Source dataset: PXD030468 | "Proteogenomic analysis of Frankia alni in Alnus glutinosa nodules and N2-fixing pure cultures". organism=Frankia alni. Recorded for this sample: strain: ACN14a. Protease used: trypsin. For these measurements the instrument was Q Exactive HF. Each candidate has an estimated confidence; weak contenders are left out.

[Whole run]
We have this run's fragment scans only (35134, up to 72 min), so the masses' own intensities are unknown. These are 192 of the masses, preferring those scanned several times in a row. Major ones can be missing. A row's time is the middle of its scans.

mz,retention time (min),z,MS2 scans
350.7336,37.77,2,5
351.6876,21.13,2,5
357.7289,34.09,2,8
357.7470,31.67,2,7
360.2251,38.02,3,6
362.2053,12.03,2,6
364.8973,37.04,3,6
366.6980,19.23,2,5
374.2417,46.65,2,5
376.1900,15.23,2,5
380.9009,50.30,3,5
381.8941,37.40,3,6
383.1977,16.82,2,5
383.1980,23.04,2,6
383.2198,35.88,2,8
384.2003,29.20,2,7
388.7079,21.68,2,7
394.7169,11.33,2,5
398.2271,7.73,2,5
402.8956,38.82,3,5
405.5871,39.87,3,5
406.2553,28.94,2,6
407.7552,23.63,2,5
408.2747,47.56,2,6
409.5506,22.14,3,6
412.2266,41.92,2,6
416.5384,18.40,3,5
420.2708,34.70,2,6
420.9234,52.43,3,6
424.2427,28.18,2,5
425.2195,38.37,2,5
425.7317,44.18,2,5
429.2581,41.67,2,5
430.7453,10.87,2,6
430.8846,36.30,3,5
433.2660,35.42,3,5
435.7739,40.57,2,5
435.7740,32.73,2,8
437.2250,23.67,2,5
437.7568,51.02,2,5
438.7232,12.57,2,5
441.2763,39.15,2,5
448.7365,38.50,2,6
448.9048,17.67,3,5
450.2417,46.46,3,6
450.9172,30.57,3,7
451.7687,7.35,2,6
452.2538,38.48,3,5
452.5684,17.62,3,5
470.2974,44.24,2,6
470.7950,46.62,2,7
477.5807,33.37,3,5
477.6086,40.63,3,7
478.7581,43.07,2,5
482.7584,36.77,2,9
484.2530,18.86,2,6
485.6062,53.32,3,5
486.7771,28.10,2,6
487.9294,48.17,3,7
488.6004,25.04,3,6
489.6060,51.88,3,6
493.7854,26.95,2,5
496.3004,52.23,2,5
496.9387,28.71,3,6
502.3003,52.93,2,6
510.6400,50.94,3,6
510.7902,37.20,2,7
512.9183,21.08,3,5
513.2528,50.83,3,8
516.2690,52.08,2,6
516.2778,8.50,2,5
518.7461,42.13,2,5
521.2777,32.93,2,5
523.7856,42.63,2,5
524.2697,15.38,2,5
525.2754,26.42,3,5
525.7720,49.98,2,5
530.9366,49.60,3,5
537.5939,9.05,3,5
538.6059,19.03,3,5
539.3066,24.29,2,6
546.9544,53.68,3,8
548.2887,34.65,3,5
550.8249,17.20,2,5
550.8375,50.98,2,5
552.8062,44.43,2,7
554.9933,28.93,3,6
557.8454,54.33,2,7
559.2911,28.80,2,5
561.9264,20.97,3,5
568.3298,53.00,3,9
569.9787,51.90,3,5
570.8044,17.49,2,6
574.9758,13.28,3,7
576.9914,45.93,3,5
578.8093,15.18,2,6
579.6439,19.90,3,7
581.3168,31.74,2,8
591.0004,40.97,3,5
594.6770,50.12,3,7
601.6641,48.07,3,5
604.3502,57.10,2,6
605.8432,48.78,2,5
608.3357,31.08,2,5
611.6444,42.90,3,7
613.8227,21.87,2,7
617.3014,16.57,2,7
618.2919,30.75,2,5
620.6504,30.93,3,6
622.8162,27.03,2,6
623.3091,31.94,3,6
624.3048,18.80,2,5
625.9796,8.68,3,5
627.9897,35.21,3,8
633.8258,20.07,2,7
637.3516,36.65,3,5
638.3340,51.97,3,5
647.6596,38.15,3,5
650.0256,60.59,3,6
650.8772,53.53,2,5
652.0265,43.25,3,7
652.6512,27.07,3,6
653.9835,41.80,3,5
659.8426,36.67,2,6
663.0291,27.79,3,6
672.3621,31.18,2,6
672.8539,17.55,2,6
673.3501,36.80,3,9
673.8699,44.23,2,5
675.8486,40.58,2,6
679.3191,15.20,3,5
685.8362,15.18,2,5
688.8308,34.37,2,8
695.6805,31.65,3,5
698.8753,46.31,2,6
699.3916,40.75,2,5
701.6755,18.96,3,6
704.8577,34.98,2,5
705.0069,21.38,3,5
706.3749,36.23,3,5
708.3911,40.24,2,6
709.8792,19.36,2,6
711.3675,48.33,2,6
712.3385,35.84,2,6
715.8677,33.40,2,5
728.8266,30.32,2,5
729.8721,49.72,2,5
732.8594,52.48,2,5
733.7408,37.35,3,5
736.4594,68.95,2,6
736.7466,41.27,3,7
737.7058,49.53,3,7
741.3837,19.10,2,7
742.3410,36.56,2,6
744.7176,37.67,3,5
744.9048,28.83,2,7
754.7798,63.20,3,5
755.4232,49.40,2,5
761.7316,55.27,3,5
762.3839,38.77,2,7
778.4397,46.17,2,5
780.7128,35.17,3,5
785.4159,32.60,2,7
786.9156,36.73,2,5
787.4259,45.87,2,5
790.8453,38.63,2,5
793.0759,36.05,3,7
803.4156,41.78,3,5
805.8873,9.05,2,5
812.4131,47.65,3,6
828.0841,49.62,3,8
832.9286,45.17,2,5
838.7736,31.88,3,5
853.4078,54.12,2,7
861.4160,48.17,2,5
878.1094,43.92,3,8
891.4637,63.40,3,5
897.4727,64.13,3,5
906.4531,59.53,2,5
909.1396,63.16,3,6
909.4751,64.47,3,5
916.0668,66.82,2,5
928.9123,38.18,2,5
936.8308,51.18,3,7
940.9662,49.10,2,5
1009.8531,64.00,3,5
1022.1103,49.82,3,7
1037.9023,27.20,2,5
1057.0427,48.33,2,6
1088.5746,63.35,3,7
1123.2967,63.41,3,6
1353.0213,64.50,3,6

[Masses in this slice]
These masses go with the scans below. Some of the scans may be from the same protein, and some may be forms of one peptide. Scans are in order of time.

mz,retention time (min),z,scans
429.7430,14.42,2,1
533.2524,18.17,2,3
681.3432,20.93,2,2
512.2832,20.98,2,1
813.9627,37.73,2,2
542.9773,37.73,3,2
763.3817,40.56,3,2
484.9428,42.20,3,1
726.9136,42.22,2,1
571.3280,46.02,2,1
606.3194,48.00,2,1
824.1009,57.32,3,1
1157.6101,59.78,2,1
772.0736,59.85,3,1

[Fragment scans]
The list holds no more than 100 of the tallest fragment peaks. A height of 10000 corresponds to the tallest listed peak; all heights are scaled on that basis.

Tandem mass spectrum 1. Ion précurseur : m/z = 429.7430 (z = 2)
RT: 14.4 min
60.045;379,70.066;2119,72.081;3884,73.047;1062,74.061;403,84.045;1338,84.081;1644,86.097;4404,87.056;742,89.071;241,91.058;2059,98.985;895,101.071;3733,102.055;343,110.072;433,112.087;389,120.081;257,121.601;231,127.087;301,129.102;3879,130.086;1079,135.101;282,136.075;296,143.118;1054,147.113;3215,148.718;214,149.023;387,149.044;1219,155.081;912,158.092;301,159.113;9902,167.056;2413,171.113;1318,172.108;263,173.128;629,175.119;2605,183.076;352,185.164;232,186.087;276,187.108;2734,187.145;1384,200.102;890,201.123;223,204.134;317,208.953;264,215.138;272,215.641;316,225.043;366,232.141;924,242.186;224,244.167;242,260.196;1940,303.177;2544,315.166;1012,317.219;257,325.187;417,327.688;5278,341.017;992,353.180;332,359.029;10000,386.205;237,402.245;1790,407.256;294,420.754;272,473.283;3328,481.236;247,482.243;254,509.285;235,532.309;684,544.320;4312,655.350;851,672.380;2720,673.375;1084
Peak identities: 175.119 y1 +R, 232.141 y2 +G, 303.177 y3 +A, 402.245 y4 +V, 473.283 y5 +A, 544.320 y6 +A, 672.380 y7 +Q, 187.108 b2 +SV, 315.166 b3 +Q, 386.205 b4 +A, 158.092 y1-17, 655.350 y7-17, 60.045 a1, 159.113 a2, 72.081 imm. V, 84.045 imm. Q-17, 101.071 imm. Q, 112.087 imm. R-17
Interpretation: SVQAAVAGR, 0.99
Source protein: GatB/YqeY domain-containing protein (FRAAL6545, Q0RBL6)

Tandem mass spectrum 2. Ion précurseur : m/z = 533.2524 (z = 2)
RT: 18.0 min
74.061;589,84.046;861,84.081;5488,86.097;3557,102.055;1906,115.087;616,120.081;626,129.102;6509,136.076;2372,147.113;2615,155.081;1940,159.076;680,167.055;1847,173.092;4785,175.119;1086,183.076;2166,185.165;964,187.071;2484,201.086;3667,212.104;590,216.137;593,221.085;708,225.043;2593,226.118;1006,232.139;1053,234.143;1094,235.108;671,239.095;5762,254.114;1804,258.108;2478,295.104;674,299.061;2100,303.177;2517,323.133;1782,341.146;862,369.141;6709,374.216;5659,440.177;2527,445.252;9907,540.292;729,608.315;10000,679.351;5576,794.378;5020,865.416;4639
Peak identities: 175.119 y1 +R, 232.139 y2 +G, 303.177 y3 +A, 374.216 y4 +A, 445.252 y5 +A, 608.315 y6 +Y, 679.351 y7 +A, 794.378 y8 +D, 865.416 y9 +A, 201.086 b2 +EA, 183.076 b2-18, 254.114 b3-18, 369.141 b4-18, 440.177 b5-18, 102.055 a1, 173.092 a2, 159.076 AD-28 internal, 187.071 AD internal, 235.108 AY internal, 258.108 AAD internal, 84.046 imm. E-18, 136.076 imm. Y
Interpretation: EAADAYAAAGR, 0.99
Source protein: GatB/YqeY domain-containing protein (FRAAL6545, Q0RBL6)

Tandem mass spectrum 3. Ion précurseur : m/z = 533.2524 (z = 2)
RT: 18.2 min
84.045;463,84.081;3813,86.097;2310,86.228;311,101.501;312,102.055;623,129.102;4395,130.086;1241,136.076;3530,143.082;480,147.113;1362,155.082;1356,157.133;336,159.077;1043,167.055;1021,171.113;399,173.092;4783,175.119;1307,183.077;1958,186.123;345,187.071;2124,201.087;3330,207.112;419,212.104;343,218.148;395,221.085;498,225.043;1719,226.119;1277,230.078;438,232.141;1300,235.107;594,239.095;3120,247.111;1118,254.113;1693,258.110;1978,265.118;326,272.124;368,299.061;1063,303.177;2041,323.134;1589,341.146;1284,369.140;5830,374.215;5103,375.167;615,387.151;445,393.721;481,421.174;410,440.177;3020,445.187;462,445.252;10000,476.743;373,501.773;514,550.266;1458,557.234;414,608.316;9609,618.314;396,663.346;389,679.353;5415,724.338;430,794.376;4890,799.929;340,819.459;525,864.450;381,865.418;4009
The same precursor as scan 2 and at about the same time. Recurring here: that scan's y2, y3, y4, y5, y6, y7, y8 and y9.
Peak identities: 175.119 y1 +R, 232.141 y2 +G, 303.177 y3 +A, 374.215 y4 +A, 445.252 y5 +A, 608.316 y6 +Y, 679.353 y7 +A, 794.376 y8 +D, 865.418 y9 +A, 201.087 b2 +EA, 272.124 b3 +A, 387.151 b4 +D, 183.077 b2-18, 254.113 b3-18, 369.140 b4-18, 440.177 b5-18, 102.055 a1, 173.092 a2, 143.082 AA internal, 159.077 AD-28 internal, 187.071 AD internal, 207.112 AY-28 internal, 235.107 AY internal, 258.110 AAD internal, 421.174 ADAY internal, 84.045 imm. E-18, 136.076 imm. Y
Interpretation: EAADAYAAAGR, 0.99
Source protein: GatB/YqeY domain-containing protein (FRAAL6545, Q0RBL6)

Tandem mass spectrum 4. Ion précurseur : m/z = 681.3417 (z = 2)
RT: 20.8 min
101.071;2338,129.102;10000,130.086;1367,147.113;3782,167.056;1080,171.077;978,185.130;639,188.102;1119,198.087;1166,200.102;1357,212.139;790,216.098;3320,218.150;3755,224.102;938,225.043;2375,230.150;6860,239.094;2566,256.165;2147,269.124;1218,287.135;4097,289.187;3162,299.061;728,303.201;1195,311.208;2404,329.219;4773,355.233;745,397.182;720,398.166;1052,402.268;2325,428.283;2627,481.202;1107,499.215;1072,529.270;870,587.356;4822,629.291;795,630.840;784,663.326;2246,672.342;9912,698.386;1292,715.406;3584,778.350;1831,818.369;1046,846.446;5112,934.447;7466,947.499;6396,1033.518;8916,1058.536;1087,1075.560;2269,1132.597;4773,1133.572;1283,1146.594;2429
Peak identities: 147.113 y1 +K, 218.150 y2 +A, 289.187 y3 +A, 402.268 y4 +L, 587.356 y6 +GQ, 715.406 y7 +Q, 846.446 y8 +M, 947.499 y9 +T, 1075.560 y10 +Q, 1146.594 y11 +A, 216.098 b2 +QS, 287.135 b3 +A, 129.102 y1-18, 130.086 y1-17, 698.386 y7-17, 1058.536 y10-17, 198.087 b2-18, 269.124 b3-18, 397.182 b4-18, 398.166 b4-17, 499.215 b5-17, 101.071 a1, 188.102 a2, 672.342 p-18^2+, 185.130 LA internal, 200.102 AQ internal, 256.165 LAA internal
Interpretation: QSAQTMQGQLAAK, 0.90
Source protein: Tellurium resistance protein (FRAAL4961, Q0RFY7)

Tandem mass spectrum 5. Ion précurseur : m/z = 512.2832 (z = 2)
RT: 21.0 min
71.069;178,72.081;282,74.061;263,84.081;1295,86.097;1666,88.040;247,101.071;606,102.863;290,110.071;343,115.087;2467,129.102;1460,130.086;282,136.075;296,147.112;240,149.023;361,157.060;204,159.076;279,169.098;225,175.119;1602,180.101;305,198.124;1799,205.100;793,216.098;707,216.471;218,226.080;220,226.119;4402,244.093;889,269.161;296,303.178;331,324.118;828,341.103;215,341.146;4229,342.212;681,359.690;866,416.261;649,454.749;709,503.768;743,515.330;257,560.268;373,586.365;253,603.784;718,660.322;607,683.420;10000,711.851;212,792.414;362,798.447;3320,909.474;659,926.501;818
Peak identities: 175.119 y1 +R, 303.178 y2 +Q, 416.261 y3 +I, 515.330 y4 +V, 586.365 y5 +A, 683.420 y6 +P, 342.212 y6^2+, 798.447 y7 +D, 926.501 y8 +Q, 226.119 b2 +PQ, 341.146 b3 +D, 909.474 y8-17, 454.749 y8-18^2+, 324.118 b3-17, 198.124 a2, 503.768 p-17^2+, 169.098 PA internal, 216.098 QD-28 internal, 244.093 QD internal, 72.081 imm. V, 86.097 imm. L/I, 88.040 imm. D, 101.071 imm. Q
Interpretation: PQDPAVIQR, 0.99
Source protein: DUF3618 domain-containing protein (FRAAL1529, Q0RQI9)

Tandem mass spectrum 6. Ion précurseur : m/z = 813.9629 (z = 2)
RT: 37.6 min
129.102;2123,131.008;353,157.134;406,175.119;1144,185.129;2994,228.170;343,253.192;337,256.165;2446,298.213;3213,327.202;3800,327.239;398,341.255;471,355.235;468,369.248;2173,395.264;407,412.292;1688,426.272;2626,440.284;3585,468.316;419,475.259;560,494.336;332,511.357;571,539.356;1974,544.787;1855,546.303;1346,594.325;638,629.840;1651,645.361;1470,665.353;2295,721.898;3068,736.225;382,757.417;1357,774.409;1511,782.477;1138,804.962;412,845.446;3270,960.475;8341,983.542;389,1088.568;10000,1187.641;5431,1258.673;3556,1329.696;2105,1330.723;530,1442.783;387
Peak identities: 175.119 y1 +R, 475.259 y5, 546.303 y6 +A, 645.361 y7 +V, 774.409 y8 +E, 845.446 y9 +A, 960.475 y10 +D, 1088.568 y11 +K, 544.787 y11^2+, 1187.641 y12 +V, 594.325 y12^2+, 1258.673 y13 +A, 629.840 y13^2+, 1329.696 y14 +A, 665.353 y14^2+, 1442.783 y15 +L, 721.898 y15^2+, 757.417 y16^2+ +A, 185.129 b2 +LA, 298.213 b3 +L, 369.248 b4 +A, 440.284 b5 +A, 539.356 b6 +V, 782.477 b8 +KD, 157.134 a2, 341.255 a4, 412.292 a5, 511.357 a6, 804.962 p-18^2+, 228.170 VK internal, 256.165 ALA internal, 327.202 ALAA internal, 355.235 LAAV internal
Interpretation: LALAAVKDAEVAGATAR, 0.99
Source protein: GatB/YqeY domain-containing protein (FRAAL6545, Q0RBL6)

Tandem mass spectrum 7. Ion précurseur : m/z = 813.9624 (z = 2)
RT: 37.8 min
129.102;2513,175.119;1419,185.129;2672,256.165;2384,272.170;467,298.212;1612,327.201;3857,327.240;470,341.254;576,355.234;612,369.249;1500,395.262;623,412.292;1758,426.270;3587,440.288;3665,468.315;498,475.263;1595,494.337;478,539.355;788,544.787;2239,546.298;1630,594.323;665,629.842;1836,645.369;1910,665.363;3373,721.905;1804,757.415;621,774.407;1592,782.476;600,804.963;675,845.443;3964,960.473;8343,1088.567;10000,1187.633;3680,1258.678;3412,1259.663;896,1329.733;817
Same precursor as scan 6 and at about the same time. Shared peaks include scan 6's y11^2+, y12, y12^2+, y13, y13^2+, y14^2+, y15^2+ and y16^2+.
Peak identities: 175.119 y1 +R, 475.263 y5, 546.298 y6 +A, 645.369 y7 +V, 774.407 y8 +E, 845.443 y9 +A, 960.473 y10 +D, 1088.567 y11 +K, 544.787 y11^2+, 1187.633 y12 +V, 594.323 y12^2+, 1258.678 y13 +A, 629.842 y13^2+, 665.363 y14^2+ +A, 721.905 y15^2+ +L, 757.415 y16^2+ +A, 185.129 b2 +LA, 298.212 b3 +L, 369.249 b4 +A, 440.288 b5 +A, 539.355 b6 +V, 782.476 b8 +KD, 341.254 a4, 412.292 a5, 804.963 p-18^2+, 256.165 ALA internal, 327.201 ALAA internal, 355.234 LAAV internal
Interpretation: LALAAVKDAEVAGATAR, 0.99
Source protein: GatB/YqeY domain-containing protein (FRAAL6545, Q0RBL6)

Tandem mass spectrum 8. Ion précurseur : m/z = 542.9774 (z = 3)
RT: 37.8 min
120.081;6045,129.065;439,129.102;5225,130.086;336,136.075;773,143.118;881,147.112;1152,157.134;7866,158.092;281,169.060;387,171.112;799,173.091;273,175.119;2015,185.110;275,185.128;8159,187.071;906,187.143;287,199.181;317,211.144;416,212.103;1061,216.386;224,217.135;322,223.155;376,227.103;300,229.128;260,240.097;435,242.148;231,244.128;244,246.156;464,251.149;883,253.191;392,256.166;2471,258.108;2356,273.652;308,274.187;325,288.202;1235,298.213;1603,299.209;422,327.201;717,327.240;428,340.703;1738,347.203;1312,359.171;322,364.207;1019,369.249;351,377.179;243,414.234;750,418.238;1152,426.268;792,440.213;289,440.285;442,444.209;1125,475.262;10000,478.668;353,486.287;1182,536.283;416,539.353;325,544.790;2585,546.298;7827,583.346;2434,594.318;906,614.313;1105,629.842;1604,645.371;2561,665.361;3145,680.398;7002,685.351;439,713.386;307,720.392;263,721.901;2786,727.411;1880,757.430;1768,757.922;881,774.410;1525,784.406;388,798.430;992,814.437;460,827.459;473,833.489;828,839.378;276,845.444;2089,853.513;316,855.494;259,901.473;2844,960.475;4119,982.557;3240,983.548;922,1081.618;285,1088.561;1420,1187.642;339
The same neutral mass as scan 7, in a different charge state and at about the same time. Shared peaks include that scan's y11, y11^2+, y12, y12^2+, y13^2+, y14^2+, y15^2+ and y16^2+.
Peak identities: 175.119 y1 +R, 246.156 y2 +A, 347.203 y3 +T, 418.238 y4 +A, 475.262 y5 +G, 546.298 y6 +A, 273.652 y6^2+, 645.371 y7 +V, 774.410 y8 +E, 845.444 y9 +A, 960.475 y10 +D, 1088.561 y11 +K, 544.790 y11^2+, 1187.642 y12 +V, 594.318 y12^2+, 629.842 y13^2+ +A, 665.361 y14^2+ +A, 721.901 y15^2+ +L, 757.430 y16^2+ +A, 185.128 b2 +LA, 298.213 b3 +L, 369.249 b4 +A, 440.285 b5 +A, 539.353 b6 +V, 853.513 b9 +KDA, 982.557 b10 +E, 1081.618 b11 +V, 158.092 y1-17, 229.128 y2-17, 536.283 y11-17^2+, 713.386 y15-17^2+, 157.134 a2, 129.065 AG internal, 143.118 AV-28 internal, 171.112 AV internal, 173.091 AT internal, 187.071 DA internal, 242.148 AAV internal, 244.128 KD internal, 256.166 ALA internal, 299.209 AVK internal, 327.201 ALAA internal, 414.234 AVKD internal, 444.209 KDAE internal
Interpretation: LALAAVKDAEVAGATAR, 0.99
Source protein: GatB/YqeY domain-containing protein (FRAAL6545, Q0RBL6)

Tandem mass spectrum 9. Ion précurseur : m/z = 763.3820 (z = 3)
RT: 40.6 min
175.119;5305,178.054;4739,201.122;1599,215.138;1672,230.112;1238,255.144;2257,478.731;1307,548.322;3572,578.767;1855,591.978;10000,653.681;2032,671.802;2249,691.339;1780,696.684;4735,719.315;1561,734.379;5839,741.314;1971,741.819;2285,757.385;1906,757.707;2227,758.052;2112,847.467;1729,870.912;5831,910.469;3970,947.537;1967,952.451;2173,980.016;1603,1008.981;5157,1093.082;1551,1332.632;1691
Peak identities: 175.119 y1 +R, 548.322 y4 +YLP, 734.379 y6 +GE, 847.467 y7 +L, 696.684 y18^3+, 478.731 b8^2+, 578.767 b10^2+ +AE, 671.802 b12^2+ +GE, 870.912 b16^2+, 952.451 b17^2+ +Y, 1008.981 b18^2+ +L, 255.144 y2-17, 757.385 p-18^3+, 757.707 p-17^3+
Interpretation: AEQADRERAEGEVLGEYLPR, 0.90
Source protein: GatB/YqeY domain-containing protein (FRAAL6545, Q0RBL6)

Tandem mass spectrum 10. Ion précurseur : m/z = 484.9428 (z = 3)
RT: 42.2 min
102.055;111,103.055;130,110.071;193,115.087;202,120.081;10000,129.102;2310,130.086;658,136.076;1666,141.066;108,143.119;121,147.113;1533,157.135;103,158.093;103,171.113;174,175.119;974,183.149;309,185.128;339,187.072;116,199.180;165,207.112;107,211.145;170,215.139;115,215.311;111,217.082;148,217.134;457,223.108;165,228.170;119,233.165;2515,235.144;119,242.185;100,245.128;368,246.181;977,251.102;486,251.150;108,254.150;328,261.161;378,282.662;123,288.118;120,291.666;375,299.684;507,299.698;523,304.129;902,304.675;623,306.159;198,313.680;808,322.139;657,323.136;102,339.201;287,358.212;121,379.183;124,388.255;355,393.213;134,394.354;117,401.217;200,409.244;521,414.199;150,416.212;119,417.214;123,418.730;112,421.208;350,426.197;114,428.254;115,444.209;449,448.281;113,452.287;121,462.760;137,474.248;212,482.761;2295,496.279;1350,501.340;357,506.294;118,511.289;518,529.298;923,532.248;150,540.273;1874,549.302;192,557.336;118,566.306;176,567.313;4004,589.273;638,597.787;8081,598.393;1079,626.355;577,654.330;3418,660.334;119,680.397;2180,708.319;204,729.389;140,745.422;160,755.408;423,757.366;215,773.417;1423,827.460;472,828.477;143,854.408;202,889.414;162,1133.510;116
Peak identities: 147.113 y1 +K, 246.181 y2 +V, 409.244 y3 +Y, 496.279 y4 +S, 567.313 y5 +A, 680.397 y6 +I, 827.460 y7 +F, 462.760 y8^2+ +P, 242.185 b2 +IK, 428.254 b4 +AD, 529.298 b5 +T, 626.355 b6 +P, 313.680 b6^2+, 773.417 b7 +F, 129.102 y1-18, 130.086 y1-17, 228.170 y2-18, 549.302 y5-18, 511.289 b5-18, 304.675 b6-18^2+, 755.408 b7-18, 745.422 a7, 157.135 IA-28 internal, 185.128 IA internal, 187.072 AD internal, 217.082 DT internal, 217.134 PF-28 internal, 223.108 SY-28 internal, 233.165 FI-28 internal, 245.128 PF internal, 251.102 SY internal, 261.161 FI internal, 288.118 ADT internal, 304.129 ASY-18 internal, 322.139 ASY internal, 358.212 PFI internal, 416.212 KADT internal, 421.208 ASYV internal, 120.081 imm. F, 136.076 imm. Y
Interpretation: IKADTPFIASYVK, 0.99
Source protein: Ferredoxin (fdxI, Q0RJ17)

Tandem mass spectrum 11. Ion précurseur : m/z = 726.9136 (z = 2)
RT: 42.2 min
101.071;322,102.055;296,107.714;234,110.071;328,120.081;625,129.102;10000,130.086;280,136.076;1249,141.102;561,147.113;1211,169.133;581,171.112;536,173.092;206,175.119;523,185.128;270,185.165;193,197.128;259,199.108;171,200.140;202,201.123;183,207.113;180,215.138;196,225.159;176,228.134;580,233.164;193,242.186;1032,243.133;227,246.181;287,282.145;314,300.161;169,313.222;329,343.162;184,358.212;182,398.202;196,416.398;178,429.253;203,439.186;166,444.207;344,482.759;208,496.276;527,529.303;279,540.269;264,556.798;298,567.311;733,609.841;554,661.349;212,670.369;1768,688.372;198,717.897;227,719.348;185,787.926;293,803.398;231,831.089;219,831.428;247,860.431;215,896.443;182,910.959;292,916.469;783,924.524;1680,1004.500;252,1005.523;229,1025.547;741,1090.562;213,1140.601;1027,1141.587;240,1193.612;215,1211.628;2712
The same neutral mass as scan 10, in a different charge state and at about the same time. Shared peaks include that scan's b2, b5, y1, y2, y4 and y5.
Peak identities: 147.113 y1 +K, 246.181 y2 +V, 496.276 y4 +SY, 567.311 y5 +A, 924.524 y8 +PFI, 1025.547 y9 +T, 1140.601 y10 +D, 1211.628 y11 +A, 670.369 y12^2+ +K, 242.186 b2 +IK, 313.222 b3 +A, 529.303 b5 +DT, 129.102 y1-18, 130.086 y1-17, 1193.612 y11-18, 661.349 y12-18^2+, 225.159 b2-17, 717.897 p-18^2+, 358.212 PFI internal, 120.081 imm. F, 136.076 imm. Y
Interpretation: IKADTPFIASYVK, 0.90
Source protein: Ferredoxin (fdxI, Q0RJ17)

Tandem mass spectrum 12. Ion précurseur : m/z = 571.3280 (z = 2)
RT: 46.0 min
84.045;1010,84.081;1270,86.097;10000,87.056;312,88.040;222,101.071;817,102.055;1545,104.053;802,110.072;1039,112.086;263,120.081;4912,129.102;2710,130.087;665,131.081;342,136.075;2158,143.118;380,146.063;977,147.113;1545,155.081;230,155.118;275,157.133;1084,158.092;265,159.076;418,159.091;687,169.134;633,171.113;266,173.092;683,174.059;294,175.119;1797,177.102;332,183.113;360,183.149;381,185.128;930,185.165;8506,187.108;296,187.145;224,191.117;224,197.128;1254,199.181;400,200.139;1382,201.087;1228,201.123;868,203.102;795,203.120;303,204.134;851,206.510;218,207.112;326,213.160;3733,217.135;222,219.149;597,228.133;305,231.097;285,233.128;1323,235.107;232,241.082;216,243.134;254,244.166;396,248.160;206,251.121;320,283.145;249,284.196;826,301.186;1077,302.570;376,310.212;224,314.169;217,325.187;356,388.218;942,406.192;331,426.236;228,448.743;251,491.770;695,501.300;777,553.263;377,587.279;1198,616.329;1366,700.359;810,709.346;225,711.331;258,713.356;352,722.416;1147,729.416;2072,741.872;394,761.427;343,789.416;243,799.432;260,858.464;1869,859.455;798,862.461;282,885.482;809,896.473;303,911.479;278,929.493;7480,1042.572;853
Peak identities: 147.113 y1 +K, 244.166 y2 +P, 301.186 y3 +G, 388.218 y4 +S, 501.300 y5 +L, 616.329 y6 +D, 729.416 y7 +L, 858.464 y8 +E, 929.493 y9 +A, 1042.572 y10 +L, 213.160 b2 +VL, 284.196 b3 +A, 129.102 y1-18, 130.087 y1-17, 911.479 y9-18, 185.165 a2, 155.081 GP internal, 157.133 LA-28 internal, 173.092 AE-28 internal, 183.113 LS-18 internal, 185.128 LA internal, 201.087 AE internal, 201.123 LS internal, 243.134 EL internal, 314.169 LAE internal, 84.045 imm. E-18, 84.081 imm. K-17, 86.097 imm. L/I, 88.040 imm. D, 102.055 imm. E
Interpretation: VLAELDLSGPK, 0.99
Source protein: GatB/YqeY domain-containing protein (FRAAL6545, Q0RBL6)

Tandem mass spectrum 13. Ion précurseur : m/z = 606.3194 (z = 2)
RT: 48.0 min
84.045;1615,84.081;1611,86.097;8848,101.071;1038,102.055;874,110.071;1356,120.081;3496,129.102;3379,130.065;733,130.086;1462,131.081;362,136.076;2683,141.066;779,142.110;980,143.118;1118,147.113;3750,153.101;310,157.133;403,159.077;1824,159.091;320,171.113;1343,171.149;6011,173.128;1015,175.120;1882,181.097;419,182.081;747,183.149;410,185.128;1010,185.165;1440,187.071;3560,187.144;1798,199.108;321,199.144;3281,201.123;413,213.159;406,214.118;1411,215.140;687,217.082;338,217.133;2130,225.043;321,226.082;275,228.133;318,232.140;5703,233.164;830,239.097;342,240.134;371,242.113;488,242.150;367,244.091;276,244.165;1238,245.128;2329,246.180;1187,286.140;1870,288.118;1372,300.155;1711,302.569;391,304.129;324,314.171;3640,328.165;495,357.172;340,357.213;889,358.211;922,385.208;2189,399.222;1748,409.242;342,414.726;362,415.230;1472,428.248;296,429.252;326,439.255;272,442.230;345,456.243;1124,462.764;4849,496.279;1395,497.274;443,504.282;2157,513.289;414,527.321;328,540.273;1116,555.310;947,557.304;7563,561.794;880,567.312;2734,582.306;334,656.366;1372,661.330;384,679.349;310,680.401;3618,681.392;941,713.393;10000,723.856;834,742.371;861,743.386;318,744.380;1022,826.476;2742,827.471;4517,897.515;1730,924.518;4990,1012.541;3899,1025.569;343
Compared with scan 10, the neutral mass is about 241.18 Da lighter. The peaks in common include scan 10's y1, y2, y3, y4, y5, y6, y7 and y8^2+. Moved by the same mass: that scan's b4 to 187.071 (b2 here), b5 to 288.118 (b3 here).
Peak identities: 147.113 y1 +K, 246.180 y2 +V, 409.242 y3 +Y, 496.279 y4 +S, 567.312 y5 +A, 680.401 y6 +I, 827.471 y7 +F, 924.518 y8 +P, 462.764 y8^2+, 1025.569 y9 +T, 513.289 y9^2+, 187.071 b2 +AD, 288.118 b3 +T, 129.102 y1-18, 130.086 y1-17, 504.282 y9-18^2+, 561.794 y10-18^2+, 159.077 a2, 358.211 PFI internal, 429.252 PFIA internal, 679.349 PFIASY internal, 84.081 imm. K-17, 86.097 imm. L/I, 120.081 imm. F, 136.076 imm. Y
Interpretation: ADTPFIASYVK, 0.99
Source protein: Ferredoxin (fdxI, Q0RJ17)

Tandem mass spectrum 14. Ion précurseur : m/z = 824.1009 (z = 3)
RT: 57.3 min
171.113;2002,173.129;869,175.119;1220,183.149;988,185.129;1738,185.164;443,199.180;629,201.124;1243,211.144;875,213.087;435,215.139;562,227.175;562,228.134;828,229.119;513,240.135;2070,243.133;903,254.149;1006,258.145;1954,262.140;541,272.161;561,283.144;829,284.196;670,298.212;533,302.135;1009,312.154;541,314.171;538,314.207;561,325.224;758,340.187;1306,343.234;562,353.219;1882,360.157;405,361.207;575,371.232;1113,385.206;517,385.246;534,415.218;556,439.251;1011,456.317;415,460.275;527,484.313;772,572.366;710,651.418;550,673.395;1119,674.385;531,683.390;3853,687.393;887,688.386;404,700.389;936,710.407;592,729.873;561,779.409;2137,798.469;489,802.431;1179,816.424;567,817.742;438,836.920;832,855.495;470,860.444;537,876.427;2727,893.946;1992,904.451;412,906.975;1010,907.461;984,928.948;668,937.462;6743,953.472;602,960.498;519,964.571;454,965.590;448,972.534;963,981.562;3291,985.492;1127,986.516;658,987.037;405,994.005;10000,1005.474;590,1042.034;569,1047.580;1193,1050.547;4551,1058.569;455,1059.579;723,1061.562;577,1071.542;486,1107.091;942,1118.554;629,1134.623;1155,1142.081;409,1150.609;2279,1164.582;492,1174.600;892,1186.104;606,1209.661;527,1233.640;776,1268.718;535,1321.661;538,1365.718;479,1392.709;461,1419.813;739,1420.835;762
Peak identities: 175.119 y1 +R, 572.366 y4 +LQR, 687.393 y5 +D, 729.873 y12^2+, 779.409 y13^2+ +V, 836.920 y14^2+ +D, 893.946 y15^2+ +N, 937.462 y16^2+ +S, 994.005 y17^2+ +I, 1050.547 y18^2+ +I, 1107.091 y19^2+ +L, 1150.609 y20^2+ +S, 1186.104 y21^2+ +A, 171.113 b2 +VA, 258.145 b3 +S, 371.232 b4 +L, 484.313 b5 +I, 798.469 b8 +ISN, 953.472 y8-17, 928.948 y16-17^2+, 985.492 y17-17^2+, 1042.034 y18-17^2+, 1142.081 y20-17^2+, 240.135 b3-18, 353.219 b4-18, 343.234 a4, 456.317 a5, 173.129 SL-28 internal, 199.180 LI-28 internal, 201.124 SL internal, 227.175 LI internal, 228.134 LN internal, 229.119 DL internal, 254.149 ASL-18 internal, 272.161 ASL internal, 314.207 SLI internal, 385.246 ASLI internal
Interpretation: VASLIISNDVLNNFPADDLQRR, 0.90
Source protein: Tellurium resistance protein (FRAAL4961, Q0RFY7)
Likely also present: LALEAPIKQIAFNSGLEGGVVVDK, 3+, precursor 823.47. Ions: 185.129 b2, 262.140 y2, 298.212 b3, 361.207 y3, 460.275 y4, 802.431 y8, 972.534 y10

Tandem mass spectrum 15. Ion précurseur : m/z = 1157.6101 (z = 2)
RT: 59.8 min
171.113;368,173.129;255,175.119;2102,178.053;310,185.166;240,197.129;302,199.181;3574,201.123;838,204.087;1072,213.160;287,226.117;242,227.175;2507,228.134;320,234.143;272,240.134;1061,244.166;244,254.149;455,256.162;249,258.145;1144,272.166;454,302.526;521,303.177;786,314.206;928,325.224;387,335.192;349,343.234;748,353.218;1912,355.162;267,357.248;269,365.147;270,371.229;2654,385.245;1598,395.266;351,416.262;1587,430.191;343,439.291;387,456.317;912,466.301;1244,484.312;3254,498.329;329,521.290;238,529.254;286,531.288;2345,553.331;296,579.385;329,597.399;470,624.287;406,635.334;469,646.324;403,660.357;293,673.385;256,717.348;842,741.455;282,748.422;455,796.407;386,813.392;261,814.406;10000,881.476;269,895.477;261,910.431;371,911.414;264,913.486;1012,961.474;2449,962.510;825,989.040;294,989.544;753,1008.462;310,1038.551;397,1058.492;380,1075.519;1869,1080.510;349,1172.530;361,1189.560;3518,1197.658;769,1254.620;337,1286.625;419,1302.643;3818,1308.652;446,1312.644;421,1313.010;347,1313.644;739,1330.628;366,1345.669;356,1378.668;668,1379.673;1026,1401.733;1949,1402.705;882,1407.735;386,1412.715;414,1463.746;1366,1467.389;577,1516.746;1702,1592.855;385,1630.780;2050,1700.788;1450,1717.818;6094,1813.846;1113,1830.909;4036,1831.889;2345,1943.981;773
Relative to scan 14, this peptide measures about 156.08 Da lighter. Recurring here: scan 14's b2, b3, b4, b5 and y1.
Peak identities: 175.119 y1 +R, 303.177 y2 +Q, 416.262 y3 +L, 531.288 y4 +D, 717.348 y6 +AD, 814.406 y7 +P, 961.474 y8 +F, 1075.519 y9 +N, 1189.560 y10 +N, 1302.643 y11 +L, 1516.746 y13 +DV, 1630.780 y14 +N, 1717.818 y15 +S, 1830.909 y16 +I, 1943.981 y17 +I, 171.113 b2 +VA, 258.145 b3 +S, 371.229 b4 +L, 484.312 b5 +I, 597.399 b6 +I, 1058.492 y9-17, 1172.530 y10-17, 1700.788 y15-17, 240.134 b3-18, 353.218 b4-18, 466.301 b5-18, 579.385 b6-18, 343.234 a4, 456.317 a5, 173.129 SL-28 internal, 185.166 VL-28 internal, 199.181 LI-28 internal, 201.123 SL internal, 213.160 VL internal, 227.175 LI internal, 228.134 LN internal, 314.206 SLI internal, 385.245 ASLI internal, 430.191 ISND internal
Interpretation: VASLIISNDVLNNFPADDLQR, 0.99
Source protein: Tellurium resistance protein (FRAAL4961, Q0RFY7)

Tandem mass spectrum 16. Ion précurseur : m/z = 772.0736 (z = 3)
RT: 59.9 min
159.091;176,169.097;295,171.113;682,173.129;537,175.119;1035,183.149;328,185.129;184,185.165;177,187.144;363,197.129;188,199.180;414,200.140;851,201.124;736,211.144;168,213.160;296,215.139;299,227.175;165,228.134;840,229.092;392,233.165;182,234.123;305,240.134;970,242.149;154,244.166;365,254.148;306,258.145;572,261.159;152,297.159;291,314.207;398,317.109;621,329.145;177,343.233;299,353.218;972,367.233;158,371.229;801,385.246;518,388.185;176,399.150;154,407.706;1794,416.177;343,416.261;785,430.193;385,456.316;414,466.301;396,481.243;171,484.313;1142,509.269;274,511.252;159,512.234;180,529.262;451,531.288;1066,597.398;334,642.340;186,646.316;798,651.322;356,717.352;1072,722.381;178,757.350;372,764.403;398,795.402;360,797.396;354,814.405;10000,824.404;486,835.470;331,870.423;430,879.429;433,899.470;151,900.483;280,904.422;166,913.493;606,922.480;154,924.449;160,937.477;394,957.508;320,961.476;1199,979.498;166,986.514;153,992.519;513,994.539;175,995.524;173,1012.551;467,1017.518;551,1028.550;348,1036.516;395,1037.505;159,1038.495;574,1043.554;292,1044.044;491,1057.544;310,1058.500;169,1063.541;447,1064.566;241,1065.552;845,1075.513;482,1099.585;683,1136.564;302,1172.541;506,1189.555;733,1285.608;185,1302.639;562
Same neutral mass as scan 15, in a different charge state and at about the same time. The peaks in common include that scan's y3, y4, y6, y7, y8, y9, y10 and y11.
Peak identities: 175.119 y1 +R, 416.261 y3 +LQ, 531.288 y4 +D, 646.316 y5 +D, 717.352 y6 +A, 814.405 y7 +P, 407.706 y7^2+, 961.476 y8 +F, 481.243 y8^2+, 1075.513 y9 +N, 1189.555 y10 +N, 1302.639 y11 +L, 171.113 b2 +VA, 258.145 b3 +S, 371.229 b4 +L, 484.313 b5 +I, 597.398 b6 +I, 913.493 b9 +SND, 1058.500 y9-17, 529.262 y9-18^2+, 1172.541 y10-17, 1285.608 y11-17, 1063.541 y19-18^2+, 240.134 b3-18, 353.218 b4-18, 466.301 b5-18, 343.233 a4, 456.316 a5, 169.097 PA internal, 173.129 SL-28 internal, 185.165 VL-28 internal, 199.180 LI-28 internal, 200.140 LN-28 internal, 201.124 SL internal, 213.160 VL internal, 227.175 LI internal, 228.134 LN internal, 229.092 NN internal, 242.149 LQ internal, 314.207 SLI internal, 317.109 SND internal, 329.145 NDV internal, 385.246 ASLI internal, 399.150 PADD internal, 416.177 SNDV internal, 430.193 ISND internal, 512.234 PADDL internal
Interpretation: VASLIISNDVLNNFPADDLQR, 0.99
Source protein: Tellurium resistance protein (FRAAL4961, Q0RFY7)

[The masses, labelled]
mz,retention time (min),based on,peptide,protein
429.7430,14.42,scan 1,SVQAAVAGR,GatB/YqeY domain-containing protein (Q0RBL6)
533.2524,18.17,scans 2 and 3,EAADAYAAAGR,GatB/YqeY domain-containing protein (Q0RBL6)
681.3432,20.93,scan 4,QSAQTMQGQLAAK,Tellurium resistance protein (Q0RFY7)
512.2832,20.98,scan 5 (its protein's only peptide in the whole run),PQDPAVIQR,DUF3618 domain-containing protein (Q0RQI9) (rests on one peptide)
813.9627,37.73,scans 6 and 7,LALAAVKDAEVAGATAR,GatB/YqeY domain-containing protein (Q0RBL6)
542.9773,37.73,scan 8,LALAAVKDAEVAGATAR,GatB/YqeY domain-containing protein (Q0RBL6)
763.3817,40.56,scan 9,AEQADRERAEGEVLGEYLPR,GatB/YqeY domain-containing protein (Q0RBL6)
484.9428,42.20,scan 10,IKADTPFIASYVK,fdxI
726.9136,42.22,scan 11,IKADTPFIASYVK,fdxI
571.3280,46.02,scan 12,VLAELDLSGPK,GatB/YqeY domain-containing protein (Q0RBL6)
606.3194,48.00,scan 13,ADTPFIASYVK,fdxI
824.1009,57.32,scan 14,VASLIISNDVLNNFPADDLQRR,Tellurium resistance protein (Q0RFY7)
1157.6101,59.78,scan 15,VASLIISNDVLNNFPADDLQR,Tellurium resistance protein (Q0RFY7)
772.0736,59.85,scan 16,VASLIISNDVLNNFPADDLQR,Tellurium resistance protein (Q0RFY7)

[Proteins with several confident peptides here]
- Scans 1, 2, 3, 6, 7, 8, 9 and 12: 5 peptides of GatB/YqeY domain-containing protein (FRAAL6545, Q0RBL6). These scans cover residues 37-53, 73-103, 117-127 and 135-143 of its 160 residues.
- Scans 4, 14, 15 and 16: 3 peptides of Tellurium resistance protein (FRAAL4961, Q0RFY7). These scans cover residues 9-21 and 56-77 of its 151 residues.
- Scans 10, 11 and 13: 2 peptides of Ferredoxin (fdxI, Q0RJ17). These scans cover residues 103-115 of its 115 residues.